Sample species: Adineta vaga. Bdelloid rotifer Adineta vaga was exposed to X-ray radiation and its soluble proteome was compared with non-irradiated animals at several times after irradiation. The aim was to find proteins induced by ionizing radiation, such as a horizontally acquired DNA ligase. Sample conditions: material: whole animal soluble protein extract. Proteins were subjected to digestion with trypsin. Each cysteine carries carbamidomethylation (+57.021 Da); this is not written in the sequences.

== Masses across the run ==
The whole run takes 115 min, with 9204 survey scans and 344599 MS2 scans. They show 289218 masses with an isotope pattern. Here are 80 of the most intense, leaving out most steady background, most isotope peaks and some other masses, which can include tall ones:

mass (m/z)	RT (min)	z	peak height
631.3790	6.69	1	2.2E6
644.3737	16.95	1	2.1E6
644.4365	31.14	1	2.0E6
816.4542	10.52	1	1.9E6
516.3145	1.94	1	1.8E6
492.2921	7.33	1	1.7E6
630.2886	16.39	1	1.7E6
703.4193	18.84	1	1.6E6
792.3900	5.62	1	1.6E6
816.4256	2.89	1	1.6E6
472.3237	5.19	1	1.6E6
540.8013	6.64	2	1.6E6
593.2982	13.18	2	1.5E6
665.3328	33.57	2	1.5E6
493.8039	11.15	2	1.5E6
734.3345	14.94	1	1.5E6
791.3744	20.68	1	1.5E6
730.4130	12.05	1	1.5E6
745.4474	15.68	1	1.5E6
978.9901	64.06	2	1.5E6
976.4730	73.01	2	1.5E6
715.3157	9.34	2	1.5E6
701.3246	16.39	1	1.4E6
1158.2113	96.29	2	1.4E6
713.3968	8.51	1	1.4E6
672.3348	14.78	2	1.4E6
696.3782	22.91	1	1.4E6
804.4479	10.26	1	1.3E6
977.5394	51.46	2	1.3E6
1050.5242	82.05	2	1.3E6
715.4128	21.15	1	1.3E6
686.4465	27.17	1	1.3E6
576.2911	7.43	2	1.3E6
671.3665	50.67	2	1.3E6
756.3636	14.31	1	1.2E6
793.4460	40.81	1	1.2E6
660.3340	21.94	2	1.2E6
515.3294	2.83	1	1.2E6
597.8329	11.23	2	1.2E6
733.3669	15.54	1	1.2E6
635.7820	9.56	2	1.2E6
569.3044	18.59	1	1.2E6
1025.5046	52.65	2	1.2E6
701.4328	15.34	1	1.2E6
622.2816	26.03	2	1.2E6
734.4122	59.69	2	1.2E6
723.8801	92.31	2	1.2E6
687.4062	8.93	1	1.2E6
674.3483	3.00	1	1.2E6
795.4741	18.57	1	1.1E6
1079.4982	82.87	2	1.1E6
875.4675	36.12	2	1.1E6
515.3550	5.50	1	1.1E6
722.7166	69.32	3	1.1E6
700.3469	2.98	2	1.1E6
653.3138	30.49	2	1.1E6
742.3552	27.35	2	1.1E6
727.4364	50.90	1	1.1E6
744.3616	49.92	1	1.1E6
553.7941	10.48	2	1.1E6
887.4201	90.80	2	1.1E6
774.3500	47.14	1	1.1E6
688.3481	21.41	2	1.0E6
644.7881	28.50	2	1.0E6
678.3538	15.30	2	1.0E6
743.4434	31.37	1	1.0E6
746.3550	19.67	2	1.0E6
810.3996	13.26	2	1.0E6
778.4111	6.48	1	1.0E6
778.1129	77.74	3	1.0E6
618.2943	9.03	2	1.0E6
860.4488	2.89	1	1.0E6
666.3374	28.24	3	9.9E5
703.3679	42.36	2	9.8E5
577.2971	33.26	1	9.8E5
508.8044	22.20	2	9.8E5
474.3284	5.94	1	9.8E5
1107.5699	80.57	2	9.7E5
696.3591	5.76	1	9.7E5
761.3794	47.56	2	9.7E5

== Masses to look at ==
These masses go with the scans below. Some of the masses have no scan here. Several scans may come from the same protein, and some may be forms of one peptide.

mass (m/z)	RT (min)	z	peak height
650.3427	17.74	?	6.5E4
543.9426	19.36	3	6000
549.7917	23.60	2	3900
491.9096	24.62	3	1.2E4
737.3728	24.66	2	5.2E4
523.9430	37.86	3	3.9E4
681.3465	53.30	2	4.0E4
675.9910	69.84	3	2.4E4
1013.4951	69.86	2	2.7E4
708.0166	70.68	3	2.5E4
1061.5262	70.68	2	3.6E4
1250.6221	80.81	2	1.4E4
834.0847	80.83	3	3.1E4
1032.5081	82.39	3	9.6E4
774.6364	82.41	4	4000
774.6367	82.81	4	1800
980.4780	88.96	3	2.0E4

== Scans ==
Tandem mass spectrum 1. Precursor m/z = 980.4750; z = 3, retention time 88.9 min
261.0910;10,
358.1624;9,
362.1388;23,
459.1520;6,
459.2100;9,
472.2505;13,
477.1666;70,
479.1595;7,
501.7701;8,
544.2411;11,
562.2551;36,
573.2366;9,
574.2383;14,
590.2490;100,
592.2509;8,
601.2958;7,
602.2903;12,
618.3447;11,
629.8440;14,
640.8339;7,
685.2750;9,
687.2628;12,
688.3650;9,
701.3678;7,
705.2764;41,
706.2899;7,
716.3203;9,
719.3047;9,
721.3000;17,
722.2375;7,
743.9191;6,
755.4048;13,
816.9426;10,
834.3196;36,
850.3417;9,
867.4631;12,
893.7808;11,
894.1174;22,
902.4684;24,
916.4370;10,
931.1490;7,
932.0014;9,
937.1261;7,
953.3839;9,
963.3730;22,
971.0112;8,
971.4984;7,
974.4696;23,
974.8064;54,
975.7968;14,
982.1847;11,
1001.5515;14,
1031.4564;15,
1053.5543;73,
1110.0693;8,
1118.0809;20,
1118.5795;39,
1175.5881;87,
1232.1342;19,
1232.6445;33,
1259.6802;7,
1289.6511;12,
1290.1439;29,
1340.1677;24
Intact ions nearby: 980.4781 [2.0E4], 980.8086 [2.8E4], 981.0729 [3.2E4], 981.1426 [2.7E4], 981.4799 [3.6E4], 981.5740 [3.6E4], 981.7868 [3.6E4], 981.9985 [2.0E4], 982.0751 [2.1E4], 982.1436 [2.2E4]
Candidate peptides:
1. METDIDEFPQTFQVGSIVFHTEKLK [0.90]
Explained peaks: 261.0910 = b2; 362.1388 = b3; 459.1520 = b4-H2O; 459.2100 = int ETDI; 477.1666 = b4; 562.2551 = a5; 590.2490 = b5; 602.2903 = int PQTFQ; 687.2628 = b6-H2O; 705.2764 = b6; 834.3196 = b7; 963.3730 = b8-H2O; 974.4696 = p-H2O^3+; 974.8064 = p-NH3^3+; 1053.5543 = y18^2+; 1118.0809 = y19^2+; 1118.5795 = y19^2+ isotope; 1175.5881 = y20^2+; 1232.1342 = y21^2+; 1232.6445 = y21^2+ isotope; 1289.6511 = y22^2+; 1290.1439 = y22^2+ isotope; 1340.1677 = y23^2+
Further peaks fit a co-eluting peptide: YPNKYESIIATLCENLDSLDEPEAR, charge 3, m/z 980.80; its peaks: 472.2505 = y4; 601.2958 = y5; 716.3203 = y6; 916.4370 = y8; 1031.4564 = y9

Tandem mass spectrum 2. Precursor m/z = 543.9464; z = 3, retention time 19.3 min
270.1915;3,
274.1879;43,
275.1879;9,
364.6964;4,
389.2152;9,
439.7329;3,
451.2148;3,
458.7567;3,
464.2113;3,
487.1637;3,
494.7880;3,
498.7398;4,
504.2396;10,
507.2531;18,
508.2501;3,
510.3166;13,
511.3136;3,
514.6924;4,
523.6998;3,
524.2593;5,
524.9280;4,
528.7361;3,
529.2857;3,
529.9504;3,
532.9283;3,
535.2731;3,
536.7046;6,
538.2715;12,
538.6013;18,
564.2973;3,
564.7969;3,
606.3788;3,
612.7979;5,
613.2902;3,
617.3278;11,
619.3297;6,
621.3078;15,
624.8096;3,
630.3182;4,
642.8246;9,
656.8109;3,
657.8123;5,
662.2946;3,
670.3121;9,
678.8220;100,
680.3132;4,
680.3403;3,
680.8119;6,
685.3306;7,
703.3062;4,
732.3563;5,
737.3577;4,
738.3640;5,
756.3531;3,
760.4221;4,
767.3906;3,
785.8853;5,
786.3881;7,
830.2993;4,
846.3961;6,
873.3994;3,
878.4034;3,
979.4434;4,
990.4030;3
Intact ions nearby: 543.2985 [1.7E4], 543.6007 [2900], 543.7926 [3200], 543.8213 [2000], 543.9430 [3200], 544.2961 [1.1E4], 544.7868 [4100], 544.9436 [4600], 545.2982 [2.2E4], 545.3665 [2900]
Candidate peptides:
1. RLTRPCNDLDDVR [0.99]
Explained peaks: 270.1915 = b2; 274.1879 = y2; 389.2152 = y3; 487.1637 = int PCND; 498.7398 = b8-NH3^2+; 504.2396 = y4; 507.2531 = b8^2+; 510.3166 = b4-NH3; 538.2715 = p-NH3^3+; 538.6013 = p-NH3^3+ isotope; 606.3788 = b5-H2O; 612.7979 = b10-NH3^2+; 617.3278 = y5; 621.3078 = b10^2+; 670.3121 = b11-NH3^2+; 678.8220 = b11^2+; 680.8119 = y11^2+; 732.3563 = y6; 737.3577 = y12^2+; 767.3906 = b6-NH3; 846.3961 = y7

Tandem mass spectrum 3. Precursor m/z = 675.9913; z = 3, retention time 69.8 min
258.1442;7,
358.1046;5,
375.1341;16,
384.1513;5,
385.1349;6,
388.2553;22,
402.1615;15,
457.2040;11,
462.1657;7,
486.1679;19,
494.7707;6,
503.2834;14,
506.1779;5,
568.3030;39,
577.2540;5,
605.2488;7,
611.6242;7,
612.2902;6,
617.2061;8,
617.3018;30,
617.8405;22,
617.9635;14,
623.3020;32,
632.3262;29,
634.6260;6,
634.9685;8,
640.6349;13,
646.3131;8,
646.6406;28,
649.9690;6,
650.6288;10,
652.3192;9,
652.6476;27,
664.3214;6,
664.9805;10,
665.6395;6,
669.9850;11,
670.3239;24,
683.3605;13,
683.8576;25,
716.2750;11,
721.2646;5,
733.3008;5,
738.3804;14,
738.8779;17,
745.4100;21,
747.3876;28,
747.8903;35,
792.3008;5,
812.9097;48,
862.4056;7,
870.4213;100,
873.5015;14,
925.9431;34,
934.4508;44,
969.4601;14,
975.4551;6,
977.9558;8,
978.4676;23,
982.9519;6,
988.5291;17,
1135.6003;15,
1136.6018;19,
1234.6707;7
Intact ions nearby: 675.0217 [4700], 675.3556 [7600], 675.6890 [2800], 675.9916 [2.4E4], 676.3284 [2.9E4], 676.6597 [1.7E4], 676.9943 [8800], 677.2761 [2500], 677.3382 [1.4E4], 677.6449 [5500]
Candidate peptides:
1. AAQDM[Oxidation]QMIFDKVEDIQK [0.90]
Explained peaks: 258.1442 = y2-NH3; 388.2553 = y3; 462.1657 = int AQDM[Oxidation]; 503.2834 = y4; 617.8405 = y10^2+; 632.3262 = y5; 652.3192 = y16^3+; 669.9850 = p-H2O^3+; 670.3239 = p-NH3^3+; 683.3605 = y11^2+; 738.3804 = y12-H2O^2+; 738.8779 = y12-NH3^2+; 747.3876 = y12^2+; 747.8903 = y12^2+ isotope; 792.3008 = b7; 969.4601 = y16-NH3^2+; 977.9558 = y16^2+; 1234.6707 = y10

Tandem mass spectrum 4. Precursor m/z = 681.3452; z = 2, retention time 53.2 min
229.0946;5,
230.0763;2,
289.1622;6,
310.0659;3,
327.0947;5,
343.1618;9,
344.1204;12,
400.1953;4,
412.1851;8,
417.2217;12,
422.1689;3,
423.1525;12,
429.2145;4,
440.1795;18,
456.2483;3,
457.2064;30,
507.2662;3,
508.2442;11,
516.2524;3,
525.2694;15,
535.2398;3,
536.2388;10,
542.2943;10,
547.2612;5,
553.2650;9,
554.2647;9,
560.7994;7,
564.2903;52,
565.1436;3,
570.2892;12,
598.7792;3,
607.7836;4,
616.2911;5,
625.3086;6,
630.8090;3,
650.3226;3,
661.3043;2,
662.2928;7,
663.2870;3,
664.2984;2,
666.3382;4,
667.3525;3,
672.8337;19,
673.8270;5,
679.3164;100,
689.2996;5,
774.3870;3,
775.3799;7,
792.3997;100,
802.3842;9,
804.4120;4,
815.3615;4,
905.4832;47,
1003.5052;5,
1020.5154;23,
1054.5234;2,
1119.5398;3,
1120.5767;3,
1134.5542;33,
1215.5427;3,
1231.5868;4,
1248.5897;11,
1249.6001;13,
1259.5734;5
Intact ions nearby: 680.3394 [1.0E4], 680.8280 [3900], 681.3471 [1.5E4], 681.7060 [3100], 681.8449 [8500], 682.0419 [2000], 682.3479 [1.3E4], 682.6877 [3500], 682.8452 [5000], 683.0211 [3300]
Candidate peptides:
1. INNDLLDFQNR [0.99]
Explained peaks: 229.0946 = int NN; 230.0763 = int ND; 289.1622 = y2; 343.1618 = int NDL; 344.1204 = int NND; 400.1953 = y3-NH3; 417.2217 = y3; 440.1795 = b4-NH3; 456.2483 = int NDLL; 457.2064 = b4; 542.2943 = a5; 547.2612 = y4-NH3; 553.2650 = b5-NH3; 564.2903 = y4; 570.2892 = b5; 616.2911 = y10-NH3^2+; 661.3043 = y5-H2O; 662.2928 = y5-NH3; 672.8337 = p-NH3^2+; 679.3164 = y5; 774.3870 = y6-H2O; 775.3799 = y6-NH3; 792.3997 = y6; 905.4832 = y7; 1020.5154 = y8; 1134.5542 = y9; 1248.5897 = y10; 1249.6001 = y10 isotope

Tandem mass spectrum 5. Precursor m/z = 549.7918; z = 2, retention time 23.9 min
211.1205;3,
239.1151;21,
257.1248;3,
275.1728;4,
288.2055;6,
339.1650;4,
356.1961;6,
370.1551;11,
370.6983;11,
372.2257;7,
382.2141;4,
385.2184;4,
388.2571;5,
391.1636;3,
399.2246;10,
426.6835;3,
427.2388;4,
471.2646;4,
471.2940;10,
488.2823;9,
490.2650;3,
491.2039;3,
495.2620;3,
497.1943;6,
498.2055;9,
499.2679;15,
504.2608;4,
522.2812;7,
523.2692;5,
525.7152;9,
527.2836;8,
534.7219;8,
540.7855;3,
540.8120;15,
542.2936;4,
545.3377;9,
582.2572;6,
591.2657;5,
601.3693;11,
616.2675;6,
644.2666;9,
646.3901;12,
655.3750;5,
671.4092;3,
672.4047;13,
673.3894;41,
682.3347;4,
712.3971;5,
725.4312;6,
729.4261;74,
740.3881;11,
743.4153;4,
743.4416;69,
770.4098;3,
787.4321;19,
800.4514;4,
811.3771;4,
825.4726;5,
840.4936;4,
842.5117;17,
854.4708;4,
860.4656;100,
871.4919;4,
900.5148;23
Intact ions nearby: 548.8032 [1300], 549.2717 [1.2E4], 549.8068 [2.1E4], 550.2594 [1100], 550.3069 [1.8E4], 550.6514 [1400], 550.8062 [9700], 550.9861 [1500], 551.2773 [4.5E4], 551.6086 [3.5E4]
Candidate peptides:
1. THMGALAEIR [0.99]
Explained peaks: 211.1205 = a2; 239.1151 = b2; 288.2055 = y2; 370.1551 = b3; 488.2823 = y4; 490.2650 = y9-H2O^2+; 499.2679 = y9^2+; 540.7855 = p-H2O^2+; 601.3693 = y5; 655.3750 = y6-NH3; 672.4047 = y6; 682.3347 = b7; 712.3971 = y7-NH3; 729.4261 = y7; 811.3771 = b8; 860.4656 = y8

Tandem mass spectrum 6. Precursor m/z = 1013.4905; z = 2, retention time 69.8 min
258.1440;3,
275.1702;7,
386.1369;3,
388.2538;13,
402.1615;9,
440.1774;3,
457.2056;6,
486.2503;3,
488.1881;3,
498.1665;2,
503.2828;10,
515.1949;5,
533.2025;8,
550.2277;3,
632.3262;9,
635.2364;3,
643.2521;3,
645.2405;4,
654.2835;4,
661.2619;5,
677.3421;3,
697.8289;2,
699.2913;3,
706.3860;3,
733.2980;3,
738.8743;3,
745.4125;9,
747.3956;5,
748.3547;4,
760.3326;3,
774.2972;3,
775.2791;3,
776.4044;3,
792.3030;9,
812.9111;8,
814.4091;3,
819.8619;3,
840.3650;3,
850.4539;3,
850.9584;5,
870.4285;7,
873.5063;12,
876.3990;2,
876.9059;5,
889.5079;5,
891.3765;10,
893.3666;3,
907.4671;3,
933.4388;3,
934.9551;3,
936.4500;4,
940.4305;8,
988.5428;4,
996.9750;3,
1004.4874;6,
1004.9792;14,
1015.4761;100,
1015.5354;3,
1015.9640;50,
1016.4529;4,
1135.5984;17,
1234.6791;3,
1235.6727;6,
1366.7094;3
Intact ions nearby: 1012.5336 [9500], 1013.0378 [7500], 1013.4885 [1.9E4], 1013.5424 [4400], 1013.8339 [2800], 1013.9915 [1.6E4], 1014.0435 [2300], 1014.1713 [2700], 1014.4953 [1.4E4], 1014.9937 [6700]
Same neutral mass as scan 3, at another charge and at about the same time. Recurring here: scan 3's b7, y3, y4, y5, y10 and y12^2+.
Candidate peptides:
1. AAQDM[Oxidation]QMIFDKVEDIQK [0.99]
Explained peaks: 258.1440 = y2-NH3; 275.1702 = y2; 388.2538 = y3; 486.2503 = y4-NH3; 503.2828 = y4; 515.1949 = b5-H2O; 533.2025 = b5; 632.3262 = y5; 643.2521 = b6-H2O; 661.2619 = b6; 697.8289 = b12^2+; 738.8743 = y12-NH3^2+; 747.3956 = y12^2+; 774.2972 = b7-H2O; 775.2791 = b7-NH3; 792.3030 = b7; 819.8619 = b14^2+; 876.3990 = b15^2+; 876.9059 = b15^2+ isotope; 933.4388 = y15-H2O^2+; 940.4305 = b16^2+; 1004.4874 = p-H2O^2+; 1004.9792 = p-NH3^2+; 1234.6791 = y10

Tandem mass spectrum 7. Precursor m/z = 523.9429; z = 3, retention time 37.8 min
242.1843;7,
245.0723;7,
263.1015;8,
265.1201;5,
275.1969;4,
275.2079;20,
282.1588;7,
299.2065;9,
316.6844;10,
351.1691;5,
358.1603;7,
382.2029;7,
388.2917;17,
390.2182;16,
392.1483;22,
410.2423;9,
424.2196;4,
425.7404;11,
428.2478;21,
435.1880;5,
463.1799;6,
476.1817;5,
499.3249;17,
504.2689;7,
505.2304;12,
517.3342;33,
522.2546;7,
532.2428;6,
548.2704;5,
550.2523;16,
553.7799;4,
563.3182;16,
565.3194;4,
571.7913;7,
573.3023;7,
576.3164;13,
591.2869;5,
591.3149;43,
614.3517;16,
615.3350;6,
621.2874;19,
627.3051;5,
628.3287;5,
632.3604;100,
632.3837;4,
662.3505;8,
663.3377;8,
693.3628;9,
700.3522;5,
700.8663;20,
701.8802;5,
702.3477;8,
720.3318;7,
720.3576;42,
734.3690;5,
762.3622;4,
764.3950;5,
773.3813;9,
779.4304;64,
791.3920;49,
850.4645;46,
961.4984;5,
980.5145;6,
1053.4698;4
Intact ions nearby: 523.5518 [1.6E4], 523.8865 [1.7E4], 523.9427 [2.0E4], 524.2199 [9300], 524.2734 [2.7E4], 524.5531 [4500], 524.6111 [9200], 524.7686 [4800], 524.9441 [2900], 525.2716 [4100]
Candidate peptides:
1. GLKEYEAFDELKK [0.99]
Explained peaks: 242.1843 = int LK; 263.1015 = int FD; 275.2079 = y2; 299.2065 = b3; 316.6844 = y5^2+; 358.1603 = int DEL; 388.2917 = y3; 390.2182 = y6^2+; 392.1483 = int FDE; 410.2423 = b4-H2O; 425.7404 = y7^2+; 428.2478 = b4; 463.1799 = int EAFD; 499.3249 = y4-H2O; 505.2304 = int FDEL; 517.3342 = y4; 550.2523 = int KEYE; 563.3182 = a5; 571.7913 = y9^2+; 573.3023 = b5-H2O; 591.3149 = b5; 614.3517 = y5-H2O; 615.3350 = y5-NH3; 627.3051 = y10-H2O^2+; 632.3604 = y5; 700.3522 = y11^2+; 702.3477 = b6-H2O; 720.3576 = b6; 773.3813 = b7-H2O; 779.4304 = y6; 791.3920 = b7; 850.4645 = y7; 961.4984 = y8-H2O

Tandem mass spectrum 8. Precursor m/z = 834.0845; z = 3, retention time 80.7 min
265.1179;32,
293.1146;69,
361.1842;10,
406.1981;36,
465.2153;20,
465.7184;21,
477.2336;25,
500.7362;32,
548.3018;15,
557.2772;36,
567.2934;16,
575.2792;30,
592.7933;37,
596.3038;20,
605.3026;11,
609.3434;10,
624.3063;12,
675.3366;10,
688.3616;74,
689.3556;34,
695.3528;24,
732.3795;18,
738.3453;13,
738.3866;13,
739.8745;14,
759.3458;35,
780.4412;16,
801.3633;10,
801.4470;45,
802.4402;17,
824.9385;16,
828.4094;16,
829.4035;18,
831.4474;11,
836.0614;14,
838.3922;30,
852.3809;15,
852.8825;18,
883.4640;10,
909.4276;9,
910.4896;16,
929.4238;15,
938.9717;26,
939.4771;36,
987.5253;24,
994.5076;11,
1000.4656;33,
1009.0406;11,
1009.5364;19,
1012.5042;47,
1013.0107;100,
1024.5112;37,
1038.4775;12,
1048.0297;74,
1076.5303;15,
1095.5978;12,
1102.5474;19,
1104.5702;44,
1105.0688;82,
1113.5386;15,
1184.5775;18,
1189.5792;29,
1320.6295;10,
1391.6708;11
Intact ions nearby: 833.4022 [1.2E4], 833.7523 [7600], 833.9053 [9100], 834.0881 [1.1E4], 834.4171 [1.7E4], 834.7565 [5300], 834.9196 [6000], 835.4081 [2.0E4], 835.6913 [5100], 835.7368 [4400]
Candidate peptides:
1. YEIAFNDGKPELVDTLQYAWK [0.90]
Explained peaks: 265.1179 = a2; 293.1146 = b2; 406.1981 = b3; 477.2336 = b4; 567.2934 = y4; 624.3063 = b5; 695.3528 = y5; 738.3453 = b6; 828.4094 = p-NH3^3+; 838.3922 = b15-NH3^2+; 938.9717 = y16^2+; 939.4771 = y16^2+ isotope; 1012.5042 = y17^2+; 1013.0107 = y17^2+ isotope; 1024.5112 = y8; 1048.0297 = y18^2+; 1104.5702 = y19^2+; 1105.0688 = y19^2+ isotope

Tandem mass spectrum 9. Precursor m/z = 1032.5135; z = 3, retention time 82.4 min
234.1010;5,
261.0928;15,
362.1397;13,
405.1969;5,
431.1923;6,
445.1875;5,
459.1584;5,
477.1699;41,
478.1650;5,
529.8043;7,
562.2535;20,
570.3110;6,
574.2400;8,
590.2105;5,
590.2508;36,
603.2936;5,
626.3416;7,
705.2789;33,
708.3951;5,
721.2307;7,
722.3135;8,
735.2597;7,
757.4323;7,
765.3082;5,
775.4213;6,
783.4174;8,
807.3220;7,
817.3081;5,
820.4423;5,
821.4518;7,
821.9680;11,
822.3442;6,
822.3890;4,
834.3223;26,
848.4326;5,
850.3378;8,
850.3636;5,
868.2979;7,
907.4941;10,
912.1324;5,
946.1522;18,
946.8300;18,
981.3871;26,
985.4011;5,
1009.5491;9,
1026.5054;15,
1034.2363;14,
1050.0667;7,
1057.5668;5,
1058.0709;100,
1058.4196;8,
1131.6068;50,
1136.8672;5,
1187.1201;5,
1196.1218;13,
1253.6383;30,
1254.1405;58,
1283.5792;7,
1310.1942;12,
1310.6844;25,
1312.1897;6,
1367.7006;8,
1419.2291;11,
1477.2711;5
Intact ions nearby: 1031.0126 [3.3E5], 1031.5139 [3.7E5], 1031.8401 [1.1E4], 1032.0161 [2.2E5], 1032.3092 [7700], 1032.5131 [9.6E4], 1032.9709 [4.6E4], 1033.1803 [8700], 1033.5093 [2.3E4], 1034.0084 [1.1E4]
Against scan 1, the neutral mass is about 156.12 Da heavier. Recurring here: that scan's b2, b3, b4, b5, b6 and b7. Moved by the same mass, divided by the ion's charge: that scan's y18^2+ to 1131.6068 (y19^2+ here), y19^2+ to 1196.1218 (y20^2+ here), y20^2+ to 1253.6383 (y21^2+ here), y21^2+ to 1310.1942 (y22^2+ here), y22^2+ to 1367.7006 (y23^2+ here).
Candidate peptides:
1. METDIDEFPQTFQVGSIVFHTEKLKR [0.90]
Explained peaks: 261.0928 = b2; 362.1397 = b3; 445.1875 = int TDID; 459.1584 = b4-H2O; 477.1699 = b4; 529.8043 = y8^2+; 562.2535 = a5; 590.2508 = b5; 705.2789 = b6; 757.4323 = y13^2+; 834.3223 = b7; 912.1324 = y23^3+; 981.3871 = b8; 1009.5491 = y17^2+; 1026.5054 = p-H2O^3+; 1058.0709 = y18^2+; 1131.6068 = y19^2+; 1187.1201 = y20-H2O^2+; 1196.1218 = y20^2+; 1253.6383 = y21^2+; 1254.1405 = y21^2+ isotope; 1310.1942 = y22^2+; 1310.6844 = y22^2+ isotope; 1367.7006 = y23^2+

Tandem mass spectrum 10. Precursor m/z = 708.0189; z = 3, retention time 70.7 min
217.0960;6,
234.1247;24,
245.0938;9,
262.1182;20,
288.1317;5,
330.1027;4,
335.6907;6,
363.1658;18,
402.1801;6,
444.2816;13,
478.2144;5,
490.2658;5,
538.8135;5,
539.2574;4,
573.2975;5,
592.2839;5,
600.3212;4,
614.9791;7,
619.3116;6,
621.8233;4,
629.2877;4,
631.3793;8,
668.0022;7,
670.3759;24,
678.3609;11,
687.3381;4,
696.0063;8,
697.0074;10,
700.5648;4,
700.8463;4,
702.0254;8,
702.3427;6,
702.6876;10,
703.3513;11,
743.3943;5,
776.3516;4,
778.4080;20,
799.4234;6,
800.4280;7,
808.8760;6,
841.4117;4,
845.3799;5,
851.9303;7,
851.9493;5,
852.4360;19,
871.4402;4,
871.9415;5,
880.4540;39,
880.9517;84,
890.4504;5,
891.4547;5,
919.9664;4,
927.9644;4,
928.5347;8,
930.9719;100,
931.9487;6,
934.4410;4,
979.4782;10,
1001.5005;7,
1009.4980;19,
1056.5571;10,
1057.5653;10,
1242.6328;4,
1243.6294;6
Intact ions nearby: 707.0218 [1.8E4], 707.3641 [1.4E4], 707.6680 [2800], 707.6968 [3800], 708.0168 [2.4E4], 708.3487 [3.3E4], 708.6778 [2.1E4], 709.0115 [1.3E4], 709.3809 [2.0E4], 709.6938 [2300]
Candidate peptides:
1. NFTGFAELWEKEPEPTVK [0.99]
Explained peaks: 234.1247 = a2; 245.0938 = b2-NH3; 262.1182 = b2; 335.6907 = y6^2+; 363.1658 = b3; 402.1801 = b4-H2O; 444.2816 = y4; 621.8233 = y10^2+; 670.3759 = y6; 678.3609 = y11^2+; 702.0254 = p-H2O^3+; 702.3427 = p-NH3^3+; 778.4080 = y13^2+; 799.4234 = y7; 851.9303 = y14^2+; 871.4402 = y15-H2O^2+; 871.9415 = y15-NH3^2+; 880.4540 = y15^2+; 930.9719 = y16^2+; 979.4782 = b17-H2O^2+; 1056.5571 = y9; 1057.5653 = y9 isotope; 1242.6328 = y10; 1243.6294 = y10 isotope

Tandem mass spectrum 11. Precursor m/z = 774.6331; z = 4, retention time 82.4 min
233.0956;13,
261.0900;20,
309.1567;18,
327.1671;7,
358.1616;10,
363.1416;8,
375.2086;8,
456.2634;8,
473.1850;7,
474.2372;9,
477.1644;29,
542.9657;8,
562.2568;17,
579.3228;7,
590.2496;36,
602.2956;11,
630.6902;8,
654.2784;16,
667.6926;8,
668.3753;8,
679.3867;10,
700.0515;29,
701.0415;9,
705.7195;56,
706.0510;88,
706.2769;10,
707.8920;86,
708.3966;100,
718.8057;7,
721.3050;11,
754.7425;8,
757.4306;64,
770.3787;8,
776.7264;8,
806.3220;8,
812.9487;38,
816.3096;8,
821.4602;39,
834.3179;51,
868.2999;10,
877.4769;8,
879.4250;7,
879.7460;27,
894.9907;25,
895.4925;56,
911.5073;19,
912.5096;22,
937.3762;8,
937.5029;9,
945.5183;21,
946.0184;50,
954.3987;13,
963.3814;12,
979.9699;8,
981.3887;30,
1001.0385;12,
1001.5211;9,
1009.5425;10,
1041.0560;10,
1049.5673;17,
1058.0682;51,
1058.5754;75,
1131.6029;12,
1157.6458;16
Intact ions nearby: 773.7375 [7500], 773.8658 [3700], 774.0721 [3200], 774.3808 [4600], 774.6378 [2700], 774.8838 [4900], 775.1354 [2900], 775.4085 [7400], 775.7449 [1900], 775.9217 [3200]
Same neutral mass as scan 9, in a different charge state and at about the same time. The peaks in common include that scan's b4, b5, b7, b8, y13^2+, y17^2+, y18^2+ and y19^2+.
Candidate peptides:
1. METDIDEFPQTFQVGSIVFHTEKLKR [0.90]
Explained peaks: 233.0956 = a2; 261.0900 = b2; 327.1671 = int PQT; 456.2634 = y7^2+; 473.1850 = int DIDE; 477.1644 = b4; 590.2496 = b5; 630.6902 = y16^3+; 679.3867 = y11^2+; 705.7195 = y18^3+; 706.0510 = y18^3+ isotope; 754.7425 = y19^3+; 757.4306 = y13^2+; 770.3787 = p-NH3^4+; 806.3220 = a7; 812.9487 = y14-NH3^2+; 816.3096 = b7-H2O; 821.4602 = y14^2+; 834.3179 = b7; 894.9907 = y15^2+; 945.5183 = y16^2+; 963.3814 = b8-H2O; 981.3887 = b8; 1001.0385 = y17-NH3^2+; 1009.5425 = y17^2+; 1049.5673 = y18-NH3^2+; 1058.0682 = y18^2+; 1058.5754 = y18^2+ isotope; 1131.6029 = y19^2+

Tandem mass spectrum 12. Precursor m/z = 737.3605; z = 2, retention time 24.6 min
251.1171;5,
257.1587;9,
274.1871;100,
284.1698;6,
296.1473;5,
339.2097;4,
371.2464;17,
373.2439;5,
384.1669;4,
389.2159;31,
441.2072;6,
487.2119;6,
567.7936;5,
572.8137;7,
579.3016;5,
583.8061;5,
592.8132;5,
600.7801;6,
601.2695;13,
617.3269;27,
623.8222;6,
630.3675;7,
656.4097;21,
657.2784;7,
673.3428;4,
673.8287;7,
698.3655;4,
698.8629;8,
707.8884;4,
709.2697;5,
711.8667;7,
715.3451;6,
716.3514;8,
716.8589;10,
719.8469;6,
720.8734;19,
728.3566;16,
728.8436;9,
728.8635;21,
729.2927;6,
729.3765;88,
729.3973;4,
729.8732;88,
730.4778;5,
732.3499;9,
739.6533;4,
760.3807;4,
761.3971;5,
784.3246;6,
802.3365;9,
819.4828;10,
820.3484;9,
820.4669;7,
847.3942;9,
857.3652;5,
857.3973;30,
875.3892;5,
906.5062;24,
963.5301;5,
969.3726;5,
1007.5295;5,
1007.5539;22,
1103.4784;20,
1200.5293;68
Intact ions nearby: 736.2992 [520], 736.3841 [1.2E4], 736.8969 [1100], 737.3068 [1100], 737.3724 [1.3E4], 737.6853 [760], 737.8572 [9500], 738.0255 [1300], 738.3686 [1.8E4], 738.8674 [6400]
Compared with scan 2, the neutral mass is about 156.11 Da lighter. Shared peaks include that scan's y2, y3, y5 and y6. Shifted by that mass, divided by the ion's charge: scan 2's b11^2+ to 600.7801 (b10^2+ here).
Candidate peptides:
1. LTRPCNDLDDVR [0.90]
Explained peaks: 257.1587 = y2-NH3; 274.1871 = y2; 371.2464 = b3; 389.2159 = y3; 487.2119 = y4-NH3; 600.7801 = b10^2+; 617.3269 = y5; 728.3566 = p-H2O^2+; 728.8436 = p-NH3^2+; 728.8635 = p-H2O^2+ isotope; 732.3499 = y6; 857.3973 = b7; 1103.4784 = y9; 1200.5293 = b10

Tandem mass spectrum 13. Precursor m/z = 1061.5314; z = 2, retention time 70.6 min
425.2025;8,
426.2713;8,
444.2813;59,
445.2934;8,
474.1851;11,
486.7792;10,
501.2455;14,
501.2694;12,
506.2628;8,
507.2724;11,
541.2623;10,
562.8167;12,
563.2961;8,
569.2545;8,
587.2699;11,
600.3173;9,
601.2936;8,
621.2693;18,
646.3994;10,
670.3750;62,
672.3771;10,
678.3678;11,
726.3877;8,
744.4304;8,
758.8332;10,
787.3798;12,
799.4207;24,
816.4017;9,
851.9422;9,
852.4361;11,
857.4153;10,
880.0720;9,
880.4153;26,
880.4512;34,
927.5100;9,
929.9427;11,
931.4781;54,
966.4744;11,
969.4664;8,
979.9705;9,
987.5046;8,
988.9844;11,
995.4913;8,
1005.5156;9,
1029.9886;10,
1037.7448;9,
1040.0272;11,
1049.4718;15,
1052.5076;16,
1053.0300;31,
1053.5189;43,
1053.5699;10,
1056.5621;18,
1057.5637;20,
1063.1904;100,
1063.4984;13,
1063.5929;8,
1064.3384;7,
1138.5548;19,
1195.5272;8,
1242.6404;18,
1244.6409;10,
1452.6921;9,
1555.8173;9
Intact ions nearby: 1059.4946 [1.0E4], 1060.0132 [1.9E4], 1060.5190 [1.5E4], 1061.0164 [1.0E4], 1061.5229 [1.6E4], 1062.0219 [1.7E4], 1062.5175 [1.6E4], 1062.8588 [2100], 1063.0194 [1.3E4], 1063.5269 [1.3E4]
The same neutral mass as scan 10, at another charge and at about the same time. Recurring here: that scan's y4, y6, y7, y9, y10, y11^2+, y14^2+ and y15^2+.
Candidate peptides:
1. NFTGFAELWEKEPEPTVK [0.99]
Explained peaks: 425.2025 = int PEPT; 426.2713 = y4-H2O; 444.2813 = y4; 621.2693 = b6-NH3; 670.3750 = y6; 678.3678 = y11^2+; 799.4207 = y7; 851.9422 = y14^2+; 852.4361 = y14^2+ isotope; 880.4153 = b8; 880.4512 = y15^2+; 927.5100 = y8; 929.9427 = b16-H2O^2+; 979.9705 = b17-NH3^2+; 995.4913 = y17-H2O^2+; 1049.4718 = b9-NH3; 1052.5076 = p-H2O^2+; 1053.0300 = p-NH3^2+; 1056.5621 = y9; 1057.5637 = y9 isotope; 1195.5272 = b10; 1242.6404 = y10; 1452.6921 = b12; 1555.8173 = y13

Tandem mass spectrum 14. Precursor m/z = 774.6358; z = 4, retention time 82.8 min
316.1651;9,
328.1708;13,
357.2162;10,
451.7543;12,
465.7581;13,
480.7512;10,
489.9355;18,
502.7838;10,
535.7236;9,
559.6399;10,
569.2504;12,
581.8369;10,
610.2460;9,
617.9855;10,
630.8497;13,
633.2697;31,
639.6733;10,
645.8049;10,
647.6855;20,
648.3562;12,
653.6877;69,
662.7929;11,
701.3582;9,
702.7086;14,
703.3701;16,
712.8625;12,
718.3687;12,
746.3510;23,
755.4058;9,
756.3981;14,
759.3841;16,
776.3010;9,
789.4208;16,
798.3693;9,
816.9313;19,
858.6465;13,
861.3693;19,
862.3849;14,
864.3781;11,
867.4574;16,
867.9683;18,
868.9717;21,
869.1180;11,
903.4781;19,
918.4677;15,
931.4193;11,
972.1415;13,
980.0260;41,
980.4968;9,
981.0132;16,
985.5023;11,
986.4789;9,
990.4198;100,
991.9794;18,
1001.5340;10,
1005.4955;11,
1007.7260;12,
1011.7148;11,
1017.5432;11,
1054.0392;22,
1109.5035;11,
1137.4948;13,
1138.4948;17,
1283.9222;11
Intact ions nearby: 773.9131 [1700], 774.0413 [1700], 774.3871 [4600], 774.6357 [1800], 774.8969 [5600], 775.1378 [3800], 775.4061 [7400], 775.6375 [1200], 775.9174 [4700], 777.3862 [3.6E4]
Compared with scan 1, the neutral mass is about 156.11 Da heavier. Shifted by that mass: scan 1's b4 to 633.2697 (b5 here), b5 to 746.3510 (b6 here), b6 to 861.3693 (b7 here), b7 to 990.4198 (b8 here).
Candidate peptides:
1. RMETDIDEFPQTFQVGSIVFHTEKLK [0.90]
Explained peaks: 357.2162 = int VGSI; 451.7543 = y7^2+; 569.2504 = b9^2+; 633.2697 = b5; 653.6877 = y17^3+; 701.3582 = int PQTFQV; 702.7086 = y18^3+; 746.3510 = b6; 861.3693 = b7; 980.0260 = y17^2+; 980.4968 = y25^3+; 990.4198 = b8; 1137.4948 = b9; 1138.4948 = b9 isotope

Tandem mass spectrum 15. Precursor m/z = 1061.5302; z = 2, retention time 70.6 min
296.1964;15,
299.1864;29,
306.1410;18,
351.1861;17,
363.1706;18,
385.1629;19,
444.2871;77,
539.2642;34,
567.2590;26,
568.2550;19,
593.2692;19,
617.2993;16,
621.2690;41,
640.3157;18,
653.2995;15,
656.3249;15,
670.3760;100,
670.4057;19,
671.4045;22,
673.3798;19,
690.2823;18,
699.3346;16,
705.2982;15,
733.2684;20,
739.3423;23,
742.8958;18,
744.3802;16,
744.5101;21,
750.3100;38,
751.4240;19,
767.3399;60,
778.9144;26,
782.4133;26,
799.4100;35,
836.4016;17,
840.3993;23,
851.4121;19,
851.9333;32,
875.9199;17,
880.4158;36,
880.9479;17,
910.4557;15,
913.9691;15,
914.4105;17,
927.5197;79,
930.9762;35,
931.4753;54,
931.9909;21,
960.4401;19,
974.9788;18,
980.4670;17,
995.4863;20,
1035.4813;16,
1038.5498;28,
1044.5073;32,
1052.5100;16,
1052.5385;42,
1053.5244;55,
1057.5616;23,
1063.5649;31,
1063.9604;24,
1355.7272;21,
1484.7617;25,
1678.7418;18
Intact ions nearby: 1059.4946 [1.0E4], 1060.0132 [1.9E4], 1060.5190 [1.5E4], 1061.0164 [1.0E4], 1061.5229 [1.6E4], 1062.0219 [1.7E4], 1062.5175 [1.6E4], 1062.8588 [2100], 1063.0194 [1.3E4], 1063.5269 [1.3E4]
Same precursor as scan 13 and at about the same time. The peaks in common include that scan's b8, y4, y6, y7, y8 and y14^2+.
Candidate peptides:
1. NFTGFAELWEKEPEPTVK [0.99]
Explained peaks: 363.1706 = b3; 444.2871 = y4; 539.2642 = a5; 567.2590 = b5; 621.2690 = b6-NH3; 670.3760 = y6; 739.3423 = a7; 742.8958 = y12^2+; 750.3100 = b7-NH3; 767.3399 = b7; 799.4100 = y7; 851.9333 = y14^2+; 880.4158 = b8; 927.5197 = y8; 930.9762 = y16^2+; 931.4753 = y16^2+ isotope; 995.4863 = y17-H2O^2+; 1038.5498 = y9-H2O; 1052.5100 = p-H2O^2+; 1355.7272 = y11; 1484.7617 = y12; 1678.7418 = b14

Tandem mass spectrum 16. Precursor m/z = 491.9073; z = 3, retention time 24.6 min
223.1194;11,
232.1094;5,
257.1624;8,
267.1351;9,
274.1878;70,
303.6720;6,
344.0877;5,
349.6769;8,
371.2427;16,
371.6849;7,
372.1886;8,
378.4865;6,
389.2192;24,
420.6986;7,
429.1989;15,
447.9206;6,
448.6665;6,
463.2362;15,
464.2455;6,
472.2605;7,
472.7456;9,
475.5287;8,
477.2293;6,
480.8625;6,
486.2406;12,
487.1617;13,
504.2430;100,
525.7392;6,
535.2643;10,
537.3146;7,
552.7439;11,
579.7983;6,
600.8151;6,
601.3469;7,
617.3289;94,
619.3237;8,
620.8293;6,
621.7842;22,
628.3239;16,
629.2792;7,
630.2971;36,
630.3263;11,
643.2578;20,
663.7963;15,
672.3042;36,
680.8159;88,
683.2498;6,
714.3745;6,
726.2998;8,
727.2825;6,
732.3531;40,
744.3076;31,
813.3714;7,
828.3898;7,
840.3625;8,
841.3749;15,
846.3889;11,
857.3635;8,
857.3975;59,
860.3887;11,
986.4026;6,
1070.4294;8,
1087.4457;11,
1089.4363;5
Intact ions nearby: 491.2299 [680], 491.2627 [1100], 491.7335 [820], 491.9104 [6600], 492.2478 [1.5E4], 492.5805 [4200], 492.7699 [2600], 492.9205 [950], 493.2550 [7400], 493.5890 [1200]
The same neutral mass as scan 12, in a different charge state and at about the same time. Recurring here: scan 12's b3, b7, y2, y3, y5 and y6.
Candidate peptides:
1. LTRPCNDLDDVR [0.99]
Explained peaks: 257.1624 = y2-NH3; 274.1878 = y2; 371.2427 = b3; 371.6849 = b6^2+; 372.1886 = y3-NH3; 389.2192 = y3; 429.1989 = b7^2+; 477.2293 = b8-NH3^2+; 486.2406 = p-NH3^3+; 487.1617 = int PCND; 504.2430 = y4; 617.3289 = y5; 621.7842 = y10-NH3^2+; 628.3239 = b5; 630.2971 = y10^2+; 672.3042 = y11-NH3^2+; 680.8159 = y11^2+; 732.3531 = y6; 828.3898 = y7-H2O; 840.3625 = b7-NH3; 846.3889 = y7; 857.3975 = b7

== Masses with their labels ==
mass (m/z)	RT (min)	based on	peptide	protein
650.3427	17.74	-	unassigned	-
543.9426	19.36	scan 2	RLTRPCNDLDDVR	AAA+ ATPase domain-containing protein (A0A813XL64)
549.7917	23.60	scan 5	THMGALAEIR	AAA+ ATPase domain-containing protein (A0A813XL64)
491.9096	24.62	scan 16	LTRPCNDLDDVR	AAA+ ATPase domain-containing protein (A0A813XL64)
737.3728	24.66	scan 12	LTRPCNDLDDVR	AAA+ ATPase domain-containing protein (A0A813XL64)
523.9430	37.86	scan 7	GLKEYEAFDELKK	AAA+ ATPase domain-containing protein (A0A813XL64)
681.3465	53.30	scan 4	INNDLLDFQNR	AAA+ ATPase domain-containing protein (A0A813XL64)
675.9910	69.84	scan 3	AAQDM[Oxidation]QMIFDKVEDIQK	AAA+ ATPase domain-containing protein (A0A813XL64)
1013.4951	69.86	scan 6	AAQDM[Oxidation]QMIFDKVEDIQK	AAA+ ATPase domain-containing protein (A0A813XL64)
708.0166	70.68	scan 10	NFTGFAELWEKEPEPTVK	AAA+ ATPase domain-containing protein (A0A813XL64)
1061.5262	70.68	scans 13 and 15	NFTGFAELWEKEPEPTVK	AAA+ ATPase domain-containing protein (A0A813XL64)
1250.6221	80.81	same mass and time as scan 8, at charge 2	YEIAFNDGKPELVDTLQYAWK	AAA+ ATPase domain-containing protein (A0A813XL64)
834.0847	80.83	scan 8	YEIAFNDGKPELVDTLQYAWK	AAA+ ATPase domain-containing protein (A0A813XL64)
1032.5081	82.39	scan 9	METDIDEFPQTFQVGSIVFHTEKLKR	AAA+ ATPase domain-containing protein (A0A813XL64)
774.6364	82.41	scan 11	METDIDEFPQTFQVGSIVFHTEKLKR	AAA+ ATPase domain-containing protein (A0A813XL64)
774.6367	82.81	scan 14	RMETDIDEFPQTFQVGSIVFHTEKLK	AAA+ ATPase domain-containing protein (A0A813XL64)
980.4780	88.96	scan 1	METDIDEFPQTFQVGSIVFHTEKLK	AAA+ ATPase domain-containing protein (A0A813XL64)

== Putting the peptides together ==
- Scans 1, 2, 3, 4, 5, 6, 7, 8, 9, 10, 11, 12, 13, 14, 15 and 16: 11 peptides of AAA+ ATPase domain-containing protein (EDS130_LOCUS8074, A0A813XL64, Adineta ricciae). These scans cover residues 1125-1142, 1163-1189, 1210-1249, 1272-1292, 1427-1437 and 1444-1456 of its 5078 residues.